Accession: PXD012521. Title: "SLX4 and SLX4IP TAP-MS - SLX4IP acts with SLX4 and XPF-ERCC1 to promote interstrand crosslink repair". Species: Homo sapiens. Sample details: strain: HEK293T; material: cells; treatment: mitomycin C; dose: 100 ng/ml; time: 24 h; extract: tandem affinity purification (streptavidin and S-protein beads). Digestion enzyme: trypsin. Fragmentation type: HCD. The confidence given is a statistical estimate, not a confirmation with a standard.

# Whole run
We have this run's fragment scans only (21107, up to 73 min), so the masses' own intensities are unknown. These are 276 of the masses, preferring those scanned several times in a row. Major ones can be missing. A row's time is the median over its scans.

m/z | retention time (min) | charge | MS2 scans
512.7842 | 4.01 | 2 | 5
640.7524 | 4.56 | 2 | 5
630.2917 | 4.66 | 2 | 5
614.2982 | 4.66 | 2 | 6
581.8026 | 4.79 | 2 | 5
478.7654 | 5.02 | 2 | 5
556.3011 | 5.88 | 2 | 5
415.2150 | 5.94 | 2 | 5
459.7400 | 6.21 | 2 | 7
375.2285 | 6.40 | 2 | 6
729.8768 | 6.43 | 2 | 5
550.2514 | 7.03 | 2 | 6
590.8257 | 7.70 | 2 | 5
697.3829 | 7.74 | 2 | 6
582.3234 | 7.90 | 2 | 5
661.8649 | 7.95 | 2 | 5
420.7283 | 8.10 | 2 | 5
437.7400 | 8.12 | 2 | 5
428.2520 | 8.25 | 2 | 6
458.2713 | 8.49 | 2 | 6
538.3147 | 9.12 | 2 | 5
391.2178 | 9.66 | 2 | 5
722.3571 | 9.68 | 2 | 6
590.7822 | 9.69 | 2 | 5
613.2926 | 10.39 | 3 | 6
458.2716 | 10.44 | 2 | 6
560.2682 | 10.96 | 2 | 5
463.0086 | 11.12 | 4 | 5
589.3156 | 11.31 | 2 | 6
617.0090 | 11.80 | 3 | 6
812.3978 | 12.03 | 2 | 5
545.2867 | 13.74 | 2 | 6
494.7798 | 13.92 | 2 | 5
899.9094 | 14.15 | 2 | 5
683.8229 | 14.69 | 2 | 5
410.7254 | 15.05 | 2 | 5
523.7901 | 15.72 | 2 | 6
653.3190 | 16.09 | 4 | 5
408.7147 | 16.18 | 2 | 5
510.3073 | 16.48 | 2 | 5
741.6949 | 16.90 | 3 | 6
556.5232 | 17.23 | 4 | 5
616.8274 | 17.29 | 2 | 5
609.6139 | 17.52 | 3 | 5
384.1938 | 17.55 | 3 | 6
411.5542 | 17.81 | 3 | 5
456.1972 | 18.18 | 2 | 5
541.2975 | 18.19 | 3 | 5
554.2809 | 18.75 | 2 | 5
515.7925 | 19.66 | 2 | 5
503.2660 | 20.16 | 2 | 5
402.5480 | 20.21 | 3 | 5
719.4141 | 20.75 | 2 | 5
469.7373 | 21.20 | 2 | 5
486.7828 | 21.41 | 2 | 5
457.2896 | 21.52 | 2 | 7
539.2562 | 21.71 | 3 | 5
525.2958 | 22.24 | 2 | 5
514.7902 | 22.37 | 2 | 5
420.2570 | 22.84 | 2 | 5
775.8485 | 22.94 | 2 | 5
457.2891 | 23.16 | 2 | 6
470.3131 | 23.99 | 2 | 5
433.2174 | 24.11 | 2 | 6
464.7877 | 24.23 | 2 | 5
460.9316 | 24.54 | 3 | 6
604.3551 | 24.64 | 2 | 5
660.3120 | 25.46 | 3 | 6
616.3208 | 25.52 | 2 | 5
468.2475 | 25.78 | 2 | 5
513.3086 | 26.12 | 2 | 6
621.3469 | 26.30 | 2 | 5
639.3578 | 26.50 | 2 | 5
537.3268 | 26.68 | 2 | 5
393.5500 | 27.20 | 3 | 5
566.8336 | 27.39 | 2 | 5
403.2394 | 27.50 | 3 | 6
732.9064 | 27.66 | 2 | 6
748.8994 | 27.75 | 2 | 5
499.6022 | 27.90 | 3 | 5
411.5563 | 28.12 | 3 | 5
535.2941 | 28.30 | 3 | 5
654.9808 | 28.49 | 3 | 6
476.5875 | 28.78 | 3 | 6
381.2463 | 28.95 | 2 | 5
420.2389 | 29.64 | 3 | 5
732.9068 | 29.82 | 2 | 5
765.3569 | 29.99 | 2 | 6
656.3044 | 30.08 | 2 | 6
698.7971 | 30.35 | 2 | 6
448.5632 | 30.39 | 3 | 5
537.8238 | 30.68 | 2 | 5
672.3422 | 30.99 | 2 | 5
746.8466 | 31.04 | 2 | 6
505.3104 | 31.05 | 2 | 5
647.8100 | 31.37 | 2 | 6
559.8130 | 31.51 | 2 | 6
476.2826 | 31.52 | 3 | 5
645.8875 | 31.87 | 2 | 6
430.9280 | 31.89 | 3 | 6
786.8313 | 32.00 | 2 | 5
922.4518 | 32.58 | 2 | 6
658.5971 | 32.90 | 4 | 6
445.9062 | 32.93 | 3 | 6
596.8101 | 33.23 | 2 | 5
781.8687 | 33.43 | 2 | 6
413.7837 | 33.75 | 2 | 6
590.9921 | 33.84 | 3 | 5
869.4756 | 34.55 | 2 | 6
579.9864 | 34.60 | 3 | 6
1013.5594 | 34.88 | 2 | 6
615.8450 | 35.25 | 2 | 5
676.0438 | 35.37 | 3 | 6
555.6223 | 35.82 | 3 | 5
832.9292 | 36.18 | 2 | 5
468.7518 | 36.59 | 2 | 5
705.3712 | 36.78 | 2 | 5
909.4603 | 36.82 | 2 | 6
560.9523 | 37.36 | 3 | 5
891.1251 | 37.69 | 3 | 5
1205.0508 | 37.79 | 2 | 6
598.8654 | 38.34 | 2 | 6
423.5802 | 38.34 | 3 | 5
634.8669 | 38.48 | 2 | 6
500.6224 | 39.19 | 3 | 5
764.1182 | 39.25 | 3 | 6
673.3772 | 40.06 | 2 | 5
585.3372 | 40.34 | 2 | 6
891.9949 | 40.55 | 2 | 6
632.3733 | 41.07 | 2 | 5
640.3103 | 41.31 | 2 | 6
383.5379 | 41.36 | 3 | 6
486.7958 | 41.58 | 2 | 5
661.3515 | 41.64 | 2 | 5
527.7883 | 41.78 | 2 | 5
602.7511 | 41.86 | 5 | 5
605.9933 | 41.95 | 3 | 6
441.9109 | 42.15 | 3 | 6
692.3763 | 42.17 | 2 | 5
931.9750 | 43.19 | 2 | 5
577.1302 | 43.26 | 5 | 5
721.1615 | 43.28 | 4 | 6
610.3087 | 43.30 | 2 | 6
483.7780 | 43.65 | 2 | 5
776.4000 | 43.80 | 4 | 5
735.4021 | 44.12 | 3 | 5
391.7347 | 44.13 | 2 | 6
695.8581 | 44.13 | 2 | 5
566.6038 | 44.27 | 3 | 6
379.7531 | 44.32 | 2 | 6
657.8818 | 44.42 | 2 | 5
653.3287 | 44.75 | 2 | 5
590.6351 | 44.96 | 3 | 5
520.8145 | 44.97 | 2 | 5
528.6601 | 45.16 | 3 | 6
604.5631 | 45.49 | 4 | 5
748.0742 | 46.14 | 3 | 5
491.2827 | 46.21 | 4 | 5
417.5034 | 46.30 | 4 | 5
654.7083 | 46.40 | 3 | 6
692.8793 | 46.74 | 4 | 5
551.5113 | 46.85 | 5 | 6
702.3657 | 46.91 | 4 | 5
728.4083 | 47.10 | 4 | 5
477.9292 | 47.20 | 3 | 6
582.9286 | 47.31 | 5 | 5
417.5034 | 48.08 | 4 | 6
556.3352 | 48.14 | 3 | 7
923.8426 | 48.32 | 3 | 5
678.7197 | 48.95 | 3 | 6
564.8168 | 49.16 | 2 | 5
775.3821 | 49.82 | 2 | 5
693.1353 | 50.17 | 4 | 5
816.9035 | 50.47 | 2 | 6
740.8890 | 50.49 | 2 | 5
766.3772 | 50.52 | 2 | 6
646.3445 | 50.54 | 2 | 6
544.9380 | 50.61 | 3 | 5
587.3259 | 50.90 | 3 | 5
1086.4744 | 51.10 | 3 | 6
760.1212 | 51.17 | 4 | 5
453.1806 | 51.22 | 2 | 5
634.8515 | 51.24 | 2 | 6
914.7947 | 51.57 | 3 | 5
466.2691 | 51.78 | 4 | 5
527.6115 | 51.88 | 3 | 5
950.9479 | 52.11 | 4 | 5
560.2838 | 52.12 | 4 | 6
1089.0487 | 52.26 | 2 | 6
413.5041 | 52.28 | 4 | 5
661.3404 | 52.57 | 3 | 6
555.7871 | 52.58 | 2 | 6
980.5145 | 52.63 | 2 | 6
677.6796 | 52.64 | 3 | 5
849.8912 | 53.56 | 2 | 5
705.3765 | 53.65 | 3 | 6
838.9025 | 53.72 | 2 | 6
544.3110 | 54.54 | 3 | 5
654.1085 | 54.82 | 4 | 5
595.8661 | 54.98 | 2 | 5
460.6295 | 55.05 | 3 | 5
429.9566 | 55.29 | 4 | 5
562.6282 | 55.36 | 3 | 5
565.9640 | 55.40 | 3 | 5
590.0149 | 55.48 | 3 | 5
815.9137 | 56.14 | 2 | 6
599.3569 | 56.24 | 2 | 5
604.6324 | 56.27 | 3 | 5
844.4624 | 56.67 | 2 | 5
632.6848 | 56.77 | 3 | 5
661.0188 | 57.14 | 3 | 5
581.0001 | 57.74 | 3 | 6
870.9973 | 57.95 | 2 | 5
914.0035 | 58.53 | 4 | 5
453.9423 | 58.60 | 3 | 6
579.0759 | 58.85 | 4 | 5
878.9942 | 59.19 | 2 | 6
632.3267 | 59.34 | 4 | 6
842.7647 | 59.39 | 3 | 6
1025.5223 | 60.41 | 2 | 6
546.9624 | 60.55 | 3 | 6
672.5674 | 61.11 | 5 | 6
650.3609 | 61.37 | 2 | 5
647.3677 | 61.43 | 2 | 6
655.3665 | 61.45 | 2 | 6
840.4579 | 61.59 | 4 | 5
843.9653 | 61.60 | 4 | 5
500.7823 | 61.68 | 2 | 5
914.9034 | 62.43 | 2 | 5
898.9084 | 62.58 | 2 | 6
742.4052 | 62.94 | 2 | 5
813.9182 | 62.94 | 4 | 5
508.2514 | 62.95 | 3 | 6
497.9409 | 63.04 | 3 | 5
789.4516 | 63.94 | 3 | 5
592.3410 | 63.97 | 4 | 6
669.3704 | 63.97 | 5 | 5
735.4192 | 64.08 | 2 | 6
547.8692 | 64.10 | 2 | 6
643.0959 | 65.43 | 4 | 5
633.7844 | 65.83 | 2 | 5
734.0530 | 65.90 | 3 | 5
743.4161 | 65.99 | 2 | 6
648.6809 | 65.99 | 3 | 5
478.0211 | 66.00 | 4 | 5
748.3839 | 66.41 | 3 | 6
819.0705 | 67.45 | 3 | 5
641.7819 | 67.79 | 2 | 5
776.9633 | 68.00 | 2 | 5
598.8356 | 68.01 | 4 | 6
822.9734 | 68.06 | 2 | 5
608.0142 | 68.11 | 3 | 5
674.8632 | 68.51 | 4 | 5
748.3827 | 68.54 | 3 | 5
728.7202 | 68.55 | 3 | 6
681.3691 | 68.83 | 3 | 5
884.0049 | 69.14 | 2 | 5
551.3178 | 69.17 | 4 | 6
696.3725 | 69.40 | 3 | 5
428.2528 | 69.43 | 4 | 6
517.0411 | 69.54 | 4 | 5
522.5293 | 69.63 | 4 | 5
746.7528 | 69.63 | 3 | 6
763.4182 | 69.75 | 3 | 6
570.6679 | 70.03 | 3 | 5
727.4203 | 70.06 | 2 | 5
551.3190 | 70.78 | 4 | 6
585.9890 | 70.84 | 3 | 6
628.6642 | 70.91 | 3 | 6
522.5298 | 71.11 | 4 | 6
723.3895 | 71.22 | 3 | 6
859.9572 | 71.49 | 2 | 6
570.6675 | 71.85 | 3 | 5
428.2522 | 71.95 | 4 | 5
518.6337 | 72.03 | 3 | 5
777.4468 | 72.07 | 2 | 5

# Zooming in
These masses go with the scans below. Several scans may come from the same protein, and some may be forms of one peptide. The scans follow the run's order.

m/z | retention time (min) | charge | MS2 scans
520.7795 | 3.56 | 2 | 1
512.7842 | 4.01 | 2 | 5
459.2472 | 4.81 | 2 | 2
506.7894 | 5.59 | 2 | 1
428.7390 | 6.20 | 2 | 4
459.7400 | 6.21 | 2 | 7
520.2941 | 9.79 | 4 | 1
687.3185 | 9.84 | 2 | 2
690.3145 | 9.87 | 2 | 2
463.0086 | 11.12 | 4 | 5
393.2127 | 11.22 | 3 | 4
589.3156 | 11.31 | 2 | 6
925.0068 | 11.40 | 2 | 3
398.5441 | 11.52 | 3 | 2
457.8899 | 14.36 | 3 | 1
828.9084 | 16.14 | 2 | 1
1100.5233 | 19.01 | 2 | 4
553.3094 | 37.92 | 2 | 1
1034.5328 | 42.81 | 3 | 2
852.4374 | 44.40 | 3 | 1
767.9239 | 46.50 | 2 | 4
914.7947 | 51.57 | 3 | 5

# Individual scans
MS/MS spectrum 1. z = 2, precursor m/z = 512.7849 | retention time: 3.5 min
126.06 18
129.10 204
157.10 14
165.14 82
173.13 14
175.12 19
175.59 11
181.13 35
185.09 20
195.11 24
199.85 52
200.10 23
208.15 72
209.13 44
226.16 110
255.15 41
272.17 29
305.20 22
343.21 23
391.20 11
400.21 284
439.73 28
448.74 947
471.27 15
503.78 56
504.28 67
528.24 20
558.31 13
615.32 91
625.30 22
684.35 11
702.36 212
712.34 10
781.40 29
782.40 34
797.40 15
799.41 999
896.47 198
Fragment matches: 175.12 (y1 +R); 272.17 (y2 +P); 343.21 (y3 +A); 471.27 (y4 +Q); 558.31 (y5 +S); 615.32 (y6 +G); 702.36 (y7 +S); 799.41 (y8 +P); 400.21 (y8(2+)); 896.47 (y9 +P); 448.74 (y9(2+)); 226.16 (b2 +KP); 255.15 (y2-NH3); 684.35 (y7-H2O); 781.40 (y8-H2O); 391.20 (y8-H2O(2+)); 439.73 (y9-H2O(2+)); 208.15 (b2-H2O); 209.13 (b2-NH3); 305.20 (b3-H2O); 503.78 (prec-H2O(2+)); 157.10 (int PS-CO); 185.09 (int PS); 195.11 (int PP); 528.24 (int PSGSQA); 504.28 (prec-H2O(2+) M+1)
Candidates:
- KPPSGSQAPR, probability 0.99
From: Structure-specific endonuclease subunit SLX4 (SLX4, Q8IY92)

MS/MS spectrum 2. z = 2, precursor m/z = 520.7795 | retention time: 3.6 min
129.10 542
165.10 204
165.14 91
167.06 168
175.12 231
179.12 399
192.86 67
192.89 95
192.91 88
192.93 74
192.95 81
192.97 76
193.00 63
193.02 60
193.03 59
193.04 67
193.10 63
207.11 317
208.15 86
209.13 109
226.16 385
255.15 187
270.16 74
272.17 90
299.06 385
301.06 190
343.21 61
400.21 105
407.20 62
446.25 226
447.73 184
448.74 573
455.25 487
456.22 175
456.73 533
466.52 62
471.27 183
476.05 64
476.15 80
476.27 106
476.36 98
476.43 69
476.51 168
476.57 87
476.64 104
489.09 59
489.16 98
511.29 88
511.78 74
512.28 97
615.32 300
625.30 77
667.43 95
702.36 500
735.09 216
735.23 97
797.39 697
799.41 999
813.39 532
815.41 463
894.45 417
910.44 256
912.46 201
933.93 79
Compared with scan 1, this peptide measures about 15.99 Da heavier. The peaks in common include scan 1's b2, y1, y2, y3, y4, y6 and y7. Shifted by that mass, divided by the ion's charge: scan 1's y8 to 815.41, y9 to 912.46, y9(2+) to 456.73.
Fragment matches: 175.12 (y1 +R); 272.17 (y2 +P); 343.21 (y3 +A); 471.27 (y4 +Q); 615.32 (y6 +GS); 702.36 (y7 +S); 815.41 (y8 +P[+15.9949]); 912.46 (y9 +P); 456.73 (y9(2+)); 226.16 (b2 +KP); 255.15 (y2-NH3); 797.39 (y8-H2O); 894.45 (y9-H2O); 447.73 (y9-H2O(2+)); 208.15 (b2-H2O); 209.13 (b2-NH3); 511.78 (prec-H2O(2+))
Candidates:
- KPP[+15.9949]SGSQAPR, probability 0.50
- KP[+15.9949]PSGSQAPR, probability 0.25
- something unlisted, probability 0.25
The doubt is over which residue is modified.
From: Structure-specific endonuclease subunit SLX4 (SLX4, Q8IY92), if the peptide is right

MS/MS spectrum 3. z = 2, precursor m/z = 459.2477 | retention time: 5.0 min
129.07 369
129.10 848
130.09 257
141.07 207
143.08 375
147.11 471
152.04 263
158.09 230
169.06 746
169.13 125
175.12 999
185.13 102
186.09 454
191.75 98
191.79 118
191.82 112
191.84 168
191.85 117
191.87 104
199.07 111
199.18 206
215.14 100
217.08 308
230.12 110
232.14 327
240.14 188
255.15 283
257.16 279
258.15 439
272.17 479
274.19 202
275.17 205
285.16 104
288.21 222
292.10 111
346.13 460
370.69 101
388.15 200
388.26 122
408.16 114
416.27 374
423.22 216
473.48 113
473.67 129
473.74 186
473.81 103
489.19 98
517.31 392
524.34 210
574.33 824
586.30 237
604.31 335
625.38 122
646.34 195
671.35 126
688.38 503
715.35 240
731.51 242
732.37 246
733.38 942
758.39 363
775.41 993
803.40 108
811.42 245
Fragment matches: 175.12 (y1 +R); 288.21 (y2 +I); 574.33 (y5 +GTQ); 688.38 (y6 +N); 775.41 (y7 +S); 143.08 (b2 +AA); 230.12 (b3 +S); 158.09 (y1-NH3); 671.35 (y6-NH3); 758.39 (y7-NH3)
Candidates:
- AASNGTQIR, probability 0.99
From: Structure-specific endonuclease subunit SLX4 (SLX4, Q8IY92)

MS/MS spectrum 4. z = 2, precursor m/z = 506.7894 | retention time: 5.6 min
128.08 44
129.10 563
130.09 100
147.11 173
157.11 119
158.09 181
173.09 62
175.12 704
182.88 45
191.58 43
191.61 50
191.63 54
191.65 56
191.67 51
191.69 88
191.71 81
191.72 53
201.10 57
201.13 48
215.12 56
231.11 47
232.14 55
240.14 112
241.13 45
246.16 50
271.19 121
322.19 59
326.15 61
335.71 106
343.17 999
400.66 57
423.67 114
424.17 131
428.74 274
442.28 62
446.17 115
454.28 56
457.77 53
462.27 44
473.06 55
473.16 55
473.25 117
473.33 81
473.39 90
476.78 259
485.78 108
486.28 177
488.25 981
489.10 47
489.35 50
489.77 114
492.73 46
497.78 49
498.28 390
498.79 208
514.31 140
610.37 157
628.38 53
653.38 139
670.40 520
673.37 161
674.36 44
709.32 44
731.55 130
Fragment matches: 175.12 (y1 +R); 670.40 (y5); 335.71 (y5(2+)); 428.74 (y7(2+) +AD); 343.17 (b3 +RAD); 157.11 (y1-H2O); 158.09 (y1-NH3); 653.38 (y5-NH3); 326.15 (b3-NH3); 497.78 (prec-H2O(2+)); 498.28 (prec-NH3(2+))
Candidates:
- RADPERLR, probability 0.85
- something unlisted, probability 0.15
From: Structure-specific endonuclease subunit SLX4 (SLX4, Q8IY92)

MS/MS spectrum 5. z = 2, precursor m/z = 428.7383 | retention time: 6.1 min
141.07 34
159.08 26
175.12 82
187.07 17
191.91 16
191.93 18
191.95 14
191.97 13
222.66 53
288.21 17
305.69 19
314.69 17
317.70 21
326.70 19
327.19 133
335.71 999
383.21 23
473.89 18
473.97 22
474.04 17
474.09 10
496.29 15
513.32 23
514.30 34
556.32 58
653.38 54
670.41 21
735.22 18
Compared with scan 4, this peptide measures about 156.10 Da lighter. The peaks in common include scan 4's y1, y5 and y5(2+). Moved by the same mass: scan 4's b3 to 187.07 (b2 here).
Fragment matches: 175.12 (y1 +R); 288.21 (y2 +L); 670.41 (y5 +PER); 335.71 (y5(2+)); 187.07 (b2 +AD); 556.32 (y4-NH3); 653.38 (y5-NH3); 326.70 (y5-H2O(2+)); 327.19 (y5-NH3(2+)); 159.08 (a2); 383.21 (int PER); 496.29 (int PERL)
Candidates:
- ADPERLR, probability 0.95
From: Structure-specific endonuclease subunit SLX4 (SLX4, Q8IY92)

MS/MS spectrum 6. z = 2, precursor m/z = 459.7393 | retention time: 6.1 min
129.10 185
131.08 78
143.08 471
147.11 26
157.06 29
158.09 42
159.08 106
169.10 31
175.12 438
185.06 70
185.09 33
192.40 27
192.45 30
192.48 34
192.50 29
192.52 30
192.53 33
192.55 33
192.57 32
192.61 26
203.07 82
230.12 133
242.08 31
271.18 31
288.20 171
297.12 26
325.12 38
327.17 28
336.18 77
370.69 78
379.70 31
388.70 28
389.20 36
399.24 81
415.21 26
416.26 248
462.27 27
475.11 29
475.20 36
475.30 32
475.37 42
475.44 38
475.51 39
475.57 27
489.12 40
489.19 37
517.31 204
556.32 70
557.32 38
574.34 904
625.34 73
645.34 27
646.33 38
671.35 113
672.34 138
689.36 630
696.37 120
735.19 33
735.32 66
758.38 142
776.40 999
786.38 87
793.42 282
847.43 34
Relative to scan 3, this peptide measures about 0.98 Da heavier. Shared peaks include that scan's b2, b3, y1, y2 and y5. Moved by the same mass: scan 3's y6 to 689.36, y7 to 776.40.
Fragment matches: 175.12 (y1 +R); 288.20 (y2 +I); 416.26 (y3 +Q); 517.31 (y4 +T); 574.34 (y5 +G); 689.36 (y6 +N[+0.9840]); 776.40 (y7 +S); 388.70 (y7(2+)); 847.43 (y8 +A); 143.08 (b2 +AA); 230.12 (b3 +S); 158.09 (y1-NH3); 271.18 (y2-NH3); 399.24 (y3-NH3); 556.32 (y5-H2O); 671.35 (y6-H2O); 336.18 (y6-H2O(2+)); 758.38 (y7-H2O); 379.70 (y7-H2O(2+)); 415.21 (y8-H2O(2+)); 131.08 (int AS-CO); 159.08 (int AS); 185.06 (int SN[+0.9840]-H2O); 203.07 (int SN[+0.9840])
Candidates:
- AASN[+0.9840]GTQIR, probability 0.99
From: Structure-specific endonuclease subunit SLX4 (SLX4, Q8IY92)

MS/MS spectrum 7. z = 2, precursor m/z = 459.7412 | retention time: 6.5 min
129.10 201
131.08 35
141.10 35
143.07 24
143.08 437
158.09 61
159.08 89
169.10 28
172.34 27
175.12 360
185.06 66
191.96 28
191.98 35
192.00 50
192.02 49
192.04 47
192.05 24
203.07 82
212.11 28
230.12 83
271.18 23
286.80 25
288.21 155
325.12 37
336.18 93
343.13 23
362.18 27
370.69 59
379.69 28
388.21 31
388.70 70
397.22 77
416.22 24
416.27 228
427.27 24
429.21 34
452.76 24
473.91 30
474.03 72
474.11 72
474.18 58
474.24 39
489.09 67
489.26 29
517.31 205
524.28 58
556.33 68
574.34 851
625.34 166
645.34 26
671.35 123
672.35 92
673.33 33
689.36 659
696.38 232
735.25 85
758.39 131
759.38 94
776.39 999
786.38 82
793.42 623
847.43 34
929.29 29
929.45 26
Same precursor as scan 6 and at about the same time. Recurring here: that scan's y2, y3, y4, y5, y6, y7, y7(2+) and y8.
Fragment matches: 175.12 (y1 +R); 288.21 (y2 +I); 416.27 (y3 +Q); 517.31 (y4 +T); 574.34 (y5 +G); 689.36 (y6 +N[+0.9840]); 776.39 (y7 +S); 388.70 (y7(2+)); 847.43 (y8 +A); 143.08 (b2 +AA); 230.12 (b3 +S); 158.09 (y1-NH3); 271.18 (y2-NH3); 556.33 (y5-H2O); 671.35 (y6-H2O); 336.18 (y6-H2O(2+)); 758.39 (y7-H2O); 379.69 (y7-H2O(2+)); 212.11 (b3-H2O); 131.08 (int AS-CO); 159.08 (int AS); 185.06 (int SN[+0.9840]-H2O); 203.07 (int SN[+0.9840])
Candidates:
- AASN[+0.9840]GTQIR, probability 0.99
From: Structure-specific endonuclease subunit SLX4 (SLX4, Q8IY92)

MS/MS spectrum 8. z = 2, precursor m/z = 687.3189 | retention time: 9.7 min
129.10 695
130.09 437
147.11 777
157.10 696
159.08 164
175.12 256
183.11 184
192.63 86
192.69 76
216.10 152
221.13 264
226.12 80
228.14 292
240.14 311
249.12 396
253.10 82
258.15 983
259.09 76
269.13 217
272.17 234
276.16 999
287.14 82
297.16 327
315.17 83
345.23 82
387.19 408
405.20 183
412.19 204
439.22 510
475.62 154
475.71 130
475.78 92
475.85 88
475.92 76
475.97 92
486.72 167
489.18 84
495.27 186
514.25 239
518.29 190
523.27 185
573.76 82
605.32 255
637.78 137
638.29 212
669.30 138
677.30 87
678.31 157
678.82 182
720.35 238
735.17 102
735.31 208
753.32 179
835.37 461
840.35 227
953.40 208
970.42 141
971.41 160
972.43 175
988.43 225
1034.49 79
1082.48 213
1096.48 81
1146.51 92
Fragment matches: 147.11 (y1 +K); 276.16 (y2 +E); 405.20 (y3 +E); 518.29 (y4 +L); 605.32 (y5 +S); 720.35 (y6 +D); 835.37 (y7 +D); 988.43 (y8 +H[+15.9949]); 1146.51 (y10 +SA); 573.76 (y10(2+)); 637.78 (y12(2+) +GA); 157.10 (b2 +VG); 228.14 (b3 +A); 315.17 (b4 +S); 130.09 (y1-NH3); 258.15 (y2-H2O); 387.19 (y3-H2O); 970.42 (y8-H2O); 971.41 (y8-NH3); 297.16 (b4-H2O); 129.10 (a2); 678.31 (prec-H2O(2+)); 159.08 (int AS); 216.10 (int GAS); 259.09 (int EE); 287.14 (int GASA); 678.82 (prec-H2O(2+) M+1)
Candidates:
- VGASAH[+15.9949]DDSLEEK, probability 0.70
- something unlisted, probability 0.30
From: Structure-specific endonuclease subunit SLX4 (SLX4, Q8IY92), if the peptide is right

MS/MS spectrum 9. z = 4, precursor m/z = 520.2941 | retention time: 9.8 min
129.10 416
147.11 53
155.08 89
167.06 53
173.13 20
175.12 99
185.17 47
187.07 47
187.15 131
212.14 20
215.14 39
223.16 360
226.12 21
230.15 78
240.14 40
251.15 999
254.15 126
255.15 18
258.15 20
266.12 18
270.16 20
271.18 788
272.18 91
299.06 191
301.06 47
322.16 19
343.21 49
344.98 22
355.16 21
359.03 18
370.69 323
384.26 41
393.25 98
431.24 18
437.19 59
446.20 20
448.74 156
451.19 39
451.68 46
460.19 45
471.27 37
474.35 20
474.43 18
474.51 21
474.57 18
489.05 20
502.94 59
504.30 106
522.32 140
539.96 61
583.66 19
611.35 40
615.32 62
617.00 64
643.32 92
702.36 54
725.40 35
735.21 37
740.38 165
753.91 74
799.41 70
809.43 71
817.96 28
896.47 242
Relative to scan 1, the neutral mass is about 1053.59 Da heavier. Recurring here: scan 1's y2, y3, y4, y6, y7, y8, y9 and y9(2+).
Fragment matches: 175.12 (y1 +R); 272.18 (y2 +P); 343.21 (y3 +A); 471.27 (y4 +Q); 615.32 (y6 +GS); 702.36 (y7 +S); 799.41 (y8 +P); 896.47 (y9 +P); 448.74 (y9(2+)); 725.40 (y14(2+)); 753.91 (y15(2+) +G); 502.94 (y15(3+)); 817.96 (y16(2+) +Q); 617.00 (y18(3+) +TL); 230.15 (b2 +TK); 255.15 (y2-NH3); 809.43 (y16-NH3(2+)); 212.14 (b2-H2O); 611.35 (b6-H2O)
Candidates:
- TKTLQGPAEKKPPSGSQAPR, probability 0.99
From: Structure-specific endonuclease subunit SLX4 (SLX4, Q8IY92)

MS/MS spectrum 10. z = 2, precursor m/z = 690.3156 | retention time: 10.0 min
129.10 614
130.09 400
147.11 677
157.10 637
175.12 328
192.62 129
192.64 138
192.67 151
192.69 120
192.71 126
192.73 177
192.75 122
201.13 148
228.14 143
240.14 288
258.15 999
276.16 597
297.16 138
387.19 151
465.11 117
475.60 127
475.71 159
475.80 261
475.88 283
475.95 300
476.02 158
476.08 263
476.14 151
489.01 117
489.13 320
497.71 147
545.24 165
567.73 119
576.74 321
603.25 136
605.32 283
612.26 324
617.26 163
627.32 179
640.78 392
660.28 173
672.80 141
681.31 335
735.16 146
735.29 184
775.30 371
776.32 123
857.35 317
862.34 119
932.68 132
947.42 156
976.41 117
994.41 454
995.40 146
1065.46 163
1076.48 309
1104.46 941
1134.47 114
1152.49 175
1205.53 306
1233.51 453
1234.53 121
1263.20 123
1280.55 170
Fragment matches: 147.11 (y1 +K); 276.16 (y2 +E); 605.32 (y5 +SLE); 857.35 (y7 +D[+21.9819]D); 994.41 (y8 +H); 497.71 (y8(2+)); 1065.46 (y9 +A); 1152.49 (y10 +S); 576.74 (y10(2+)); 612.26 (y11(2+) +A); 1280.55 (y12 +G); 640.78 (y12(2+)); 157.10 (b2 +VG); 228.14 (b3 +A); 660.28 (b7); 775.30 (b8 +D); 862.34 (b9 +S); 1104.46 (b11 +LE); 1233.51 (b12 +E); 617.26 (b12(2+)); 130.09 (y1-NH3); 258.15 (y2-H2O); 387.19 (y3-H2O); 976.41 (y8-H2O); 1134.47 (y10-H2O); 1205.53 (y11-H2O); 603.25 (y11-H2O(2+)); 297.16 (b4-H2O); 129.10 (a2); 1076.48 (a11); 681.31 (prec-H2O(2+)); 201.13 (int SL)
Candidates:
- VGASAHDDSLEEK, carrying a sodium ion in place of a proton (+21.982 Da) at an undetermined site, probability 0.90
From: Structure-specific endonuclease subunit SLX4 (SLX4, Q8IY92)

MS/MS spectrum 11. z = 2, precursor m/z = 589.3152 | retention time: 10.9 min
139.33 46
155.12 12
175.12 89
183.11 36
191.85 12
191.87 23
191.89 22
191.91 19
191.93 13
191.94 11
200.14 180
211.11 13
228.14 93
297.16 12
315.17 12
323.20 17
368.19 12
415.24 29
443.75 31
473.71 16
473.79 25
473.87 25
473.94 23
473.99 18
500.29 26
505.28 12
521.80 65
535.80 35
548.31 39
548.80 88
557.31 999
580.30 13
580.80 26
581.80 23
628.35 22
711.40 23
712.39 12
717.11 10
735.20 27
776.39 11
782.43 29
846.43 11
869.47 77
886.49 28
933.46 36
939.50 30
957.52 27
Fragment matches: 175.12 (y1 +R); 323.20 (y5(2+)); 228.14 (b2 +NL); 315.17 (b3 +S); 415.24 (y3-NH3); 628.35 (y5-NH3); 846.43 (y7-NH3); 886.49 (y8-CH4SO); 933.46 (y8-NH3); 211.11 (b2-NH3); 297.16 (b3-H2O); 368.19 (b4-H2O); 939.50 (b9-CH4SO); 200.14 (a2); 580.30 (prec-H2O(2+)); 580.80 (prec-NH3(2+))
Candidates:
- NLSAM[+15.9949]NVTRR, probability 0.90
From: Structure-specific endonuclease subunit SLX4 (SLX4, Q8IY92)

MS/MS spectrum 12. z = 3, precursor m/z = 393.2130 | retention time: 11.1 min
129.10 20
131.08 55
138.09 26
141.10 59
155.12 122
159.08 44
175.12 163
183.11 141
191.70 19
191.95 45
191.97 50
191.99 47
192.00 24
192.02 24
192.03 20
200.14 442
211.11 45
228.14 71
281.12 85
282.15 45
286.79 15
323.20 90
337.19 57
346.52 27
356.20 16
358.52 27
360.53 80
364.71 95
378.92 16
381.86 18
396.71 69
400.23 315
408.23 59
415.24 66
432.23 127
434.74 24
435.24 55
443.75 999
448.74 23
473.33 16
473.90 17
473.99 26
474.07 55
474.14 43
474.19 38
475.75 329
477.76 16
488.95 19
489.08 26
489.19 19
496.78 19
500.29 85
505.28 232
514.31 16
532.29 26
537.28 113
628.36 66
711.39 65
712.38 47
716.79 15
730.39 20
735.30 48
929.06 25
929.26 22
Same neutral mass as scan 11, at another charge and at about the same time. The peaks in common include scan 11's b2, y1 and y5(2+).
Fragment matches: 175.12 (y1 +R); 323.20 (y5(2+)); 396.71 (y6(2+) +M[+15.9949]); 432.23 (y7(2+) +A); 475.75 (y8(2+) +S); 532.29 (y9(2+) +L); 228.14 (b2 +NL); 415.24 (y3-NH3); 514.31 (y4-NH3); 628.36 (y5-NH3); 364.71 (y6-CH4SO(2+)); 400.23 (y7-CH4SO(2+)); 443.75 (y8-CH4SO(2+)); 500.29 (y9-CH4SO(2+)); 211.11 (b2-NH3); 200.14 (a2)
Candidates:
- NLSAM[+15.9949]NVTRR, probability 0.99
From: Structure-specific endonuclease subunit SLX4 (SLX4, Q8IY92)

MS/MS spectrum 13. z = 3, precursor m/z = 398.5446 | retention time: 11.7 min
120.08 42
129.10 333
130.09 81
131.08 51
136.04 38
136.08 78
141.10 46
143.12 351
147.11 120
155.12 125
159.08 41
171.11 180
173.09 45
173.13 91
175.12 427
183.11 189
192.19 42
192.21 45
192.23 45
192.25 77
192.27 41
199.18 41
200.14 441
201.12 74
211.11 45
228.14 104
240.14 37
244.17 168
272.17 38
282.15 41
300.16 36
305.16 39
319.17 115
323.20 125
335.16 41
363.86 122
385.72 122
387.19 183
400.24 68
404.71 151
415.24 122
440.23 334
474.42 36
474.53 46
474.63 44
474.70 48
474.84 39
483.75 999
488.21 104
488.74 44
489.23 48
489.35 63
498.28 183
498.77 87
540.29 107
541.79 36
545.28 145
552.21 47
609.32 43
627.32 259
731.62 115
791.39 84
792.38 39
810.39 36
Relative to scan 12, this peptide measures about 15.99 Da heavier. Shared peaks include scan 12's b2, y1 and y5(2+). Moved by the same mass, divided by the ion's charge: scan 12's y6(2+) to 404.71, y7(2+) to 440.23, y8(2+) to 483.75, y9(2+) to 540.29.
Fragment matches: 175.12 (y1 +R); 323.20 (y5(2+)); 404.71 (y6(2+) +M[+31.9898]); 440.23 (y7(2+) +A); 483.75 (y8(2+) +S); 540.29 (y9(2+) +L); 228.14 (b2 +NL); 415.24 (y3-NH3); 791.39 (y6-NH3); 211.11 (b2-NH3); 200.14 (a2)
Candidates:
- NLSAM[+31.9898]NVTRR, probability 0.90
From: Structure-specific endonuclease subunit SLX4 (SLX4, Q8IY92)

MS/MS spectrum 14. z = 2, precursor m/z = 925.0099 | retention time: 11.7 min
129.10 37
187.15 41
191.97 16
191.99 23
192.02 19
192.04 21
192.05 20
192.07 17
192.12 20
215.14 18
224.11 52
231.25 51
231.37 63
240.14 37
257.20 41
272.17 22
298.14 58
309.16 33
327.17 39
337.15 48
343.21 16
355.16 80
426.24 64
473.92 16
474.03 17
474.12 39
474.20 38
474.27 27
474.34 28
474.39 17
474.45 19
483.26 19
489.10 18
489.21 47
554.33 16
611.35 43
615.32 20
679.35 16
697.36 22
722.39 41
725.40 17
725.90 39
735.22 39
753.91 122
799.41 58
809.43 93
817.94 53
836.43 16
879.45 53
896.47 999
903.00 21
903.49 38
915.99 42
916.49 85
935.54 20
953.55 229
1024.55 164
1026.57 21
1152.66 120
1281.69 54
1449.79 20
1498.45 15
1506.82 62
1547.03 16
Against scan 9, this peptide measures about 229.14 Da lighter. The peaks in common include scan 9's y2, y3, y6, y8, y9, y14(2+) and y16(2+).
Fragment matches: 272.17 (y2 +PR); 343.21 (y3 +A); 615.32 (y6 +GSQ); 799.41 (y8 +PS); 896.47 (y9 +P); 1024.55 (y10 +K); 1152.66 (y11 +K); 1281.69 (y12 +E); 1449.79 (y14 +PA); 725.40 (y14(2+)); 817.94 (y16(2+) +QG); 215.14 (b2 +TL); 697.36 (b7); 953.55 (b9 +KK); 753.91 (b15(2+)); 809.43 (y16-NH3(2+)); 679.35 (b7-H2O); 935.54 (b9-H2O); 187.15 (a2); 915.99 (prec-H2O(2+)); 916.49 (prec-NH3(2+)); 257.20 (int KK); 298.14 (int PAE); 355.16 (int GPAE); 426.24 (int PAEK); 554.33 (int PAEKK)
Candidates:
- TLQGPAEKKPPSGSQAPR, probability 0.99
From: Structure-specific endonuclease subunit SLX4 (SLX4, Q8IY92)

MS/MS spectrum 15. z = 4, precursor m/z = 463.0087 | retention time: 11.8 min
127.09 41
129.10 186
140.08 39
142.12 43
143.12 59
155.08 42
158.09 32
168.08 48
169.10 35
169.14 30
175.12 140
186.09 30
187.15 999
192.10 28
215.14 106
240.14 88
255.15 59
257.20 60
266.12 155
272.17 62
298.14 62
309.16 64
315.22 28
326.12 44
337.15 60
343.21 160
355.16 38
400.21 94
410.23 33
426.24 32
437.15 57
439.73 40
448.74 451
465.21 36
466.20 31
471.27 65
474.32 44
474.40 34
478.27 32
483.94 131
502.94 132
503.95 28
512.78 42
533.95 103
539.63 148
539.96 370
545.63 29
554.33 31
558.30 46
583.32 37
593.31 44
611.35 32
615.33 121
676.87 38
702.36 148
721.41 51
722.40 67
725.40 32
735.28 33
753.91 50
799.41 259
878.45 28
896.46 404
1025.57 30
Same neutral mass as scan 14, at another charge and at about the same time. The peaks in common include that scan's b2, y2, y3, y6, y8, y9 and y14(2+).
Fragment matches: 175.12 (y1 +R); 272.17 (y2 +P); 343.21 (y3 +A); 471.27 (y4 +Q); 558.30 (y5 +S); 615.33 (y6 +G); 702.36 (y7 +S); 799.41 (y8 +P); 400.21 (y8(2+)); 896.46 (y9 +P); 448.74 (y9(2+)); 512.78 (y10(2+) +K); 676.87 (y13(2+) +AEK); 725.40 (y14(2+) +P); 483.94 (y14(3+)); 545.63 (y16(3+) +QG); 215.14 (b2 +TL); 502.94 (b15(3+)); 158.09 (y1-NH3); 255.15 (y2-NH3); 878.45 (y9-H2O); 439.73 (y9-H2O(2+)); 187.15 (a2); 127.09 (int GP-CO); 155.08 (int GP); 169.10 (int PA); 186.09 (int QG); 257.20 (int KK); 298.14 (int PAE); 355.16 (int GPAE); 426.24 (int PAEK); 554.33 (int PAEKK)
Candidates:
- TLQGPAEKKPPSGSQAPR, probability 0.99
From: Structure-specific endonuclease subunit SLX4 (SLX4, Q8IY92)

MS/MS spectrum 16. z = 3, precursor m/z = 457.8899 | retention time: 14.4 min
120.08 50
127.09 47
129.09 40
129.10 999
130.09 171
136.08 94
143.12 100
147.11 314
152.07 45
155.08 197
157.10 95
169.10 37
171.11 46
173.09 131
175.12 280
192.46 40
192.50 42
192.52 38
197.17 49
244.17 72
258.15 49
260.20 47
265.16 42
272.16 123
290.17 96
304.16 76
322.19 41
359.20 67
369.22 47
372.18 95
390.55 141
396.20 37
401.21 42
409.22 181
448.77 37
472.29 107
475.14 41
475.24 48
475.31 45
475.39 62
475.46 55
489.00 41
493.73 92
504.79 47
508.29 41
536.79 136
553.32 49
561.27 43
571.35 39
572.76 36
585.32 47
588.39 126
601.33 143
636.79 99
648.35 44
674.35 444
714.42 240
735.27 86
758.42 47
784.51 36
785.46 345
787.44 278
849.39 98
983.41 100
Against scan 10, the neutral mass is about 7.97 Da lighter. The peaks in common include scan 10's b2 and y1. Moved by the same mass, divided by the ion's charge: scan 10's y7 to 849.39, y8(2+) to 493.73, y10(2+) to 572.76, y12(2+) to 636.79.
Fragment matches: 147.11 (y1 +K); 290.17 (y2 +E[+14.0157]); 849.39 (y7); 493.73 (y8(2+) +H); 572.76 (y10(2+) +SA); 636.79 (y12(2+) +GA); 157.10 (b2 +VG); 130.09 (y1-NH3); 272.16 (y2-H2O); 401.21 (y3-H2O); 129.10 (a2)
Candidates:
- VGASAHDDSLEE[+14.0157]K, probability 0.85
- VGASAHDDSLE[+14.0157]EK, probability 0.05
The doubt is over which residue is modified.
From: Structure-specific endonuclease subunit SLX4 (SLX4, Q8IY92)

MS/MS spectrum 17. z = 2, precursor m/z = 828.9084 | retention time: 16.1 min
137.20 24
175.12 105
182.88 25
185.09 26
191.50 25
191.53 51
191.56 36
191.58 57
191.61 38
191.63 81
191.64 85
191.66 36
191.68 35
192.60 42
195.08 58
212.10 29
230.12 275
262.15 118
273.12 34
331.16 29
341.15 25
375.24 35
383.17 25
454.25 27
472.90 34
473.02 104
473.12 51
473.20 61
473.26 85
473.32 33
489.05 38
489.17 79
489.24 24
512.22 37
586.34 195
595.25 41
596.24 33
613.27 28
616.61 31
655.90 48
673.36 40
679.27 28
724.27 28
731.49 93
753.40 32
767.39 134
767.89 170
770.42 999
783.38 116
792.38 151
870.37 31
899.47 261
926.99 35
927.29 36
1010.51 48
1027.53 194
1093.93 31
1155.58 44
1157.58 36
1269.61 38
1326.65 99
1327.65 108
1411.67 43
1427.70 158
Fragment matches: 175.12 (y1 +R); 262.15 (y2 +S); 375.24 (y3 +L); 586.34 (y5 +PN); 673.36 (y6 +S); 770.42 (y7 +P); 899.47 (y8 +E); 1027.53 (y9 +Q); 1155.58 (y10 +Q); 1326.65 (y12 +GN); 1427.70 (y13 +T); 230.12 (b2 +TQ); 331.16 (b3 +T); 212.10 (b2-H2O); 613.27 (b6-NH3); 870.37 (b8-NH3); 185.09 (int PS); 273.12 (int TGN); 1327.65 (y12 M+1)
Candidates:
- TQTGNQQEPSPNLSR, probability 0.99
From: Structure-specific endonuclease subunit SLX4 (SLX4, Q8IY92)

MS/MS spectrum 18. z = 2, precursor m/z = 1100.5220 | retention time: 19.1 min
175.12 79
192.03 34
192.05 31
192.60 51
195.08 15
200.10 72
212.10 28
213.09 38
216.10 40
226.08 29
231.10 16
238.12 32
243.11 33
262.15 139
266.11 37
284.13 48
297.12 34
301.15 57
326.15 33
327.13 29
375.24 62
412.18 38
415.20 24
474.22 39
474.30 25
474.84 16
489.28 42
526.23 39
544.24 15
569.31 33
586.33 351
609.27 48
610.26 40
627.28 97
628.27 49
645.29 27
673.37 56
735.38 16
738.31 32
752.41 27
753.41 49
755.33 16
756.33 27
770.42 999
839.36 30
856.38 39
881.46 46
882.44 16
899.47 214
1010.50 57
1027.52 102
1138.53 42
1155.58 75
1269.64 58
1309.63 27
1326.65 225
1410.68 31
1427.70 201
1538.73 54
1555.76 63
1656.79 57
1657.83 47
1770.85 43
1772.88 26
Against scan 17, this peptide measures about 543.23 Da heavier. The peaks in common include scan 17's y5, y6, y7, y8, y9, y10, y12 and y13.
Fragment matches: 175.12 (y1 +R); 262.15 (y2 +S); 375.24 (y3 +L); 489.28 (y4 +N); 586.33 (y5 +P); 673.37 (y6 +S); 770.42 (y7 +P); 899.47 (y8 +E); 1027.52 (y9 +Q); 1155.58 (y10 +Q); 1269.64 (y11 +N); 1326.65 (y12 +G); 1427.70 (y13 +T); 1555.76 (y14 +Q); 1656.79 (y15 +T); 1770.85 (y16 +N); 231.10 (b2 +ET); 544.24 (b5 +AQN); 645.29 (b6 +T); 569.31 (y5-NH3); 752.41 (y7-H2O); 881.46 (y8-H2O); 882.44 (y8-NH3); 1010.50 (y9-NH3); 1309.63 (y12-NH3); 1410.68 (y13-NH3); 1538.73 (y14-NH3); 213.09 (b2-H2O); 284.13 (b3-H2O); 412.18 (b4-H2O); 526.23 (b5-H2O); 627.28 (b6-H2O); 755.33 (b7-H2O); 756.33 (b7-NH3); 856.38 (b8-H2O); 200.10 (int AQ); 212.10 (int PN); 216.10 (int NT); 243.11 (int QN); 301.15 (int TAQ); 415.20 (int TAQN)
Candidates:
- ETAQNTQTGNQQEPSPNLSR, probability 0.99
From: Structure-specific endonuclease subunit SLX4 (SLX4, Q8IY92)

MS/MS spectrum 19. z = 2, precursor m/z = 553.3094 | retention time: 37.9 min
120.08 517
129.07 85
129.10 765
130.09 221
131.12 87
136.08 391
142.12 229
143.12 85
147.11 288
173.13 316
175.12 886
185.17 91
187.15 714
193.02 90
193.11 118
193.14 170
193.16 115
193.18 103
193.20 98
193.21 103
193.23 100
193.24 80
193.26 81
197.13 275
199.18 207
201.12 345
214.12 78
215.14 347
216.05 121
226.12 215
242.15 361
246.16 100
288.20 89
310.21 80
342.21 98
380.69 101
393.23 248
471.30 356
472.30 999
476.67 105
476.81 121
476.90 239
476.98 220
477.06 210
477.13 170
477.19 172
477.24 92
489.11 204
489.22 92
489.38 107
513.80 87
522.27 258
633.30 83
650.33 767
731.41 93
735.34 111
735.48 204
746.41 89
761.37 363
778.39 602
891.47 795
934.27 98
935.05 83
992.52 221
Fragment matches: 175.12 (y1 +R); 246.16 (y2 +A); 393.23 (y3 +F); 522.27 (y4 +E); 650.33 (y5 +Q); 778.39 (y6 +Q); 891.47 (y7 +L); 992.52 (y8 +T); 215.14 (b2 +LT); 633.30 (y5-NH3); 761.37 (y6-NH3); 380.69 (y6-H2O(2+)); 197.13 (b2-H2O); 310.21 (b3-H2O); 187.15 (a2); 242.15 (int LQ); 120.08 (imm F)
Candidates:
- LTLQQEFAR, probability 0.99
From: Structure-specific endonuclease subunit SLX4 (SLX4, Q8IY92)

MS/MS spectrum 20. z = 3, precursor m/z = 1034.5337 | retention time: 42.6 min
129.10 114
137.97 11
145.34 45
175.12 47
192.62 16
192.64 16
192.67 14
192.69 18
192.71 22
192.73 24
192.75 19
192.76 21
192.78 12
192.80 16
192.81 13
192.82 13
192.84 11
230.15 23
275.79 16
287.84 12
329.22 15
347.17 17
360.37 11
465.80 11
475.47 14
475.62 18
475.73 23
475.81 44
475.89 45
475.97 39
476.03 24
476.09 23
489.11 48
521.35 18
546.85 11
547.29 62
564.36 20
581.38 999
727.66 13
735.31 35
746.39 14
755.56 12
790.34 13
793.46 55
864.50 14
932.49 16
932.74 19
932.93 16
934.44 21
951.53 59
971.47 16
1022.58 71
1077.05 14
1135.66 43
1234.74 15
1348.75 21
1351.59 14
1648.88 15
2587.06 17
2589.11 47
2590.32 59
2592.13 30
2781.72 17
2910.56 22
Fragment matches: 175.12 (y1 +R); 581.38 (y5); 793.46 (y7 +PD); 864.50 (y8 +A); 951.53 (y9 +S); 1022.58 (y10 +A); 1135.66 (y11 +L); 1234.74 (y12 +V); 1348.75 (y14 +GG); 1648.88 (y17 +NGE); 329.22 (b3 +VTK); 547.29 (b4 +W[+31.9898]); 746.39 (b6 +QA); 934.44 (b18(2+)); 564.36 (y5-NH3); 230.15 (int TK); 347.17 (int KW[+31.9898])
Candidates:
- VTKW[+31.9898]QASEPAHSVNGEGGVLASAPDPPVLR, probability 0.40
- something unlisted, probability 0.60
From: Structure-specific endonuclease subunit SLX4 (SLX4, Q8IY92), if the peptide is right

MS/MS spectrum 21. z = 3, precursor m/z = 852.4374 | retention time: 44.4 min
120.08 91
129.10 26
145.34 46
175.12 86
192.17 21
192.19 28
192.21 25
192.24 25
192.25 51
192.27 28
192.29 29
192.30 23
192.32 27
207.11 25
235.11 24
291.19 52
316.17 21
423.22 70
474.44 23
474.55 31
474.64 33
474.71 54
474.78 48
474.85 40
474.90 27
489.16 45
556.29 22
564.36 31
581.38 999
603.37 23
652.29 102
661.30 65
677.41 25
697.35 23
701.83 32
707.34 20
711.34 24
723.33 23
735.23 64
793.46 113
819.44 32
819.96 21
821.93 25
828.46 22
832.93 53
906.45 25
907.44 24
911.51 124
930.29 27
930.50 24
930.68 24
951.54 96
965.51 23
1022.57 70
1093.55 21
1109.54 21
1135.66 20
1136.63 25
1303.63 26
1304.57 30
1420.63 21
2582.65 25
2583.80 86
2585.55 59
Fragment matches: 175.12 (y1 +R); 581.38 (y5); 291.19 (y5(2+)); 793.46 (y7 +PD); 951.54 (y9 +SA); 1022.57 (y10 +A); 1135.66 (y11 +L); 907.44 (b9); 661.30 (b14(2+)); 564.36 (y5-NH3); 1304.57 (b14-NH3); 652.29 (b14-H2O(2+)); 701.83 (b15-H2O(2+))
Candidates:
- QASEPAHSVNGEGGVLASAPDPPVLR, probability 0.90
From: Structure-specific endonuclease subunit SLX4 (SLX4, Q8IY92)

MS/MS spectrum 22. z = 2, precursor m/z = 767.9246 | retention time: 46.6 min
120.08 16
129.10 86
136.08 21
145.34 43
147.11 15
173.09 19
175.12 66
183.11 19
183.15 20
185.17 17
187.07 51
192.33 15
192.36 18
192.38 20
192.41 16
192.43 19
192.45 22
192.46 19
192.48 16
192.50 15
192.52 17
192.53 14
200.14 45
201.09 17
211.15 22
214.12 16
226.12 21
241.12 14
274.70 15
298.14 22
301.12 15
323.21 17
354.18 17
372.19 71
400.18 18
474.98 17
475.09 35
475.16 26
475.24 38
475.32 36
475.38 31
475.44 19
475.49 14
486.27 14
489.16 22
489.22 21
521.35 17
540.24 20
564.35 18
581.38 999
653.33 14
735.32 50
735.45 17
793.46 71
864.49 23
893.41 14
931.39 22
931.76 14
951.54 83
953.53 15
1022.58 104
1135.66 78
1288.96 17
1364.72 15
Compared with scan 21, this peptide measures about 1020.46 Da lighter. The peaks in common include scan 21's y1, y5, y7, y9, y10 and y11.
Fragment matches: 175.12 (y1 +R); 581.38 (y5); 793.46 (y7 +PD); 864.49 (y8 +A); 951.54 (y9 +S); 1022.58 (y10 +A); 1135.66 (y11 +L); 187.07 (b2 +GE); 301.12 (b4 +GG); 400.18 (b5 +V); 564.35 (y5-NH3); 653.33 (b8-H2O); 372.19 (a5); 214.12 (int GGV)
Candidates:
- GEGGVLASAPDPPVLR, probability 0.99
From: Structure-specific endonuclease subunit SLX4 (SLX4, Q8IY92)

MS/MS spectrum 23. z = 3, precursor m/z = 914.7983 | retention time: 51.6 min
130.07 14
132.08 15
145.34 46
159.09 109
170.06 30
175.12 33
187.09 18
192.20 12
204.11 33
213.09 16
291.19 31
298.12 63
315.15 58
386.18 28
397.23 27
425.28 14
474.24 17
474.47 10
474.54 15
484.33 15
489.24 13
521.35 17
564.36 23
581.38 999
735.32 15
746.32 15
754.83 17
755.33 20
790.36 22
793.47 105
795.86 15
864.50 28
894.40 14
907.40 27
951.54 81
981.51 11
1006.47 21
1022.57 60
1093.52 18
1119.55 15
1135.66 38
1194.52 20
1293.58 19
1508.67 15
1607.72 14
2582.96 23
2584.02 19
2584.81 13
Against scan 21, the neutral mass is about 187.08 Da heavier. Shared peaks include that scan's y1, y5, y5(2+), y7, y9, y10 and y11. Shifted by that mass, divided by the ion's charge: that scan's b14(2+) to 754.83 (b15(2+) here).
Fragment matches: 175.12 (y1 +R); 484.33 (y4 +PVL); 581.38 (y5 +P); 291.19 (y5(2+)); 793.47 (y7 +PD); 397.23 (y7(2+)); 864.50 (y8 +A); 951.54 (y9 +S); 1022.57 (y10 +A); 1135.66 (y11 +L); 315.15 (b2 +WQ); 386.18 (b3 +A); 1093.52 (b10); 1508.67 (b15); 754.83 (b15(2+)); 1607.72 (b16 +V); 564.36 (y5-NH3); 298.12 (b2-NH3); 746.32 (b15-NH3(2+)); 795.86 (b16-NH3(2+)); 213.09 (int PD); 159.09 (imm W); 755.33 (b15(2+) M+1)
Candidates:
- WQASEPAHSVN[+0.9840]GEGGVLASAPDPPVLR, probability 0.90
From: Structure-specific endonuclease subunit SLX4 (SLX4, Q8IY92)

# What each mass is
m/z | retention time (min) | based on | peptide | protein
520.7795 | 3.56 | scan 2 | KPP[+15.9949]SGSQAPR (uncertain) | SLX4, if the peptide is right
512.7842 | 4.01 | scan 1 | KPPSGSQAPR | SLX4
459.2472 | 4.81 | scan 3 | AASNGTQIR | SLX4
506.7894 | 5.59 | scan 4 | RADPERLR | SLX4
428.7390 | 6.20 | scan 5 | ADPERLR | SLX4
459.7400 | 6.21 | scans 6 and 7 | AASN[+0.9840]GTQIR | SLX4
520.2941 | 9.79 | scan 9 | TKTLQGPAEKKPPSGSQAPR | SLX4
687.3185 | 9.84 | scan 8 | VGASAH[+15.9949]DDSLEEK (uncertain) | SLX4, if the peptide is right
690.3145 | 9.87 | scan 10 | VGASAHDDSLEEK and a sodium ion in place of a proton (+21.982 Da), position not fixed by the fragments | SLX4
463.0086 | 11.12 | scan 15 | TLQGPAEKKPPSGSQAPR | SLX4
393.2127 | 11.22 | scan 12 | NLSAM[+15.9949]NVTRR | SLX4
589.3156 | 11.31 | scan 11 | NLSAM[+15.9949]NVTRR | SLX4
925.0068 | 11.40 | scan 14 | TLQGPAEKKPPSGSQAPR | SLX4
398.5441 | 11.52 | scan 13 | NLSAM[+31.9898]NVTRR | SLX4
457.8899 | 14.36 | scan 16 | VGASAHDDSLEE[+14.0157]K (site uncertain) | SLX4
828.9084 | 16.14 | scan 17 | TQTGNQQEPSPNLSR | SLX4
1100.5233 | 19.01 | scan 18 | ETAQNTQTGNQQEPSPNLSR | SLX4
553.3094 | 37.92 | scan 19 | LTLQQEFAR | SLX4
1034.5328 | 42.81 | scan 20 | VTKW[+31.9898]QASEPAHSVNGEGGVLASAPDPPVLR (only a guess) | SLX4, if the peptide is right
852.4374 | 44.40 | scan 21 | QASEPAHSVNGEGGVLASAPDPPVLR | SLX4
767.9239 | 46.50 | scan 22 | GEGGVLASAPDPPVLR | SLX4
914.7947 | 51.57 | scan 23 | WQASEPAHSVN[+0.9840]GEGGVLASAPDPPVLR | SLX4

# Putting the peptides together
- Scans 1, 3, 4, 5, 6, 7, 9, 10, 11, 12, 13, 14, 15, 16, 17, 18, 19, 21, 22 and 23: 14 peptides of Structure-specific endonuclease subunit SLX4 (SLX4, Q8IY92). These scans cover residues 79-87, 100-119, 128-174, 218-225, 270-291 and 302-311 of its 1834 residues. Scans 2, 8 and 20 may belong here too.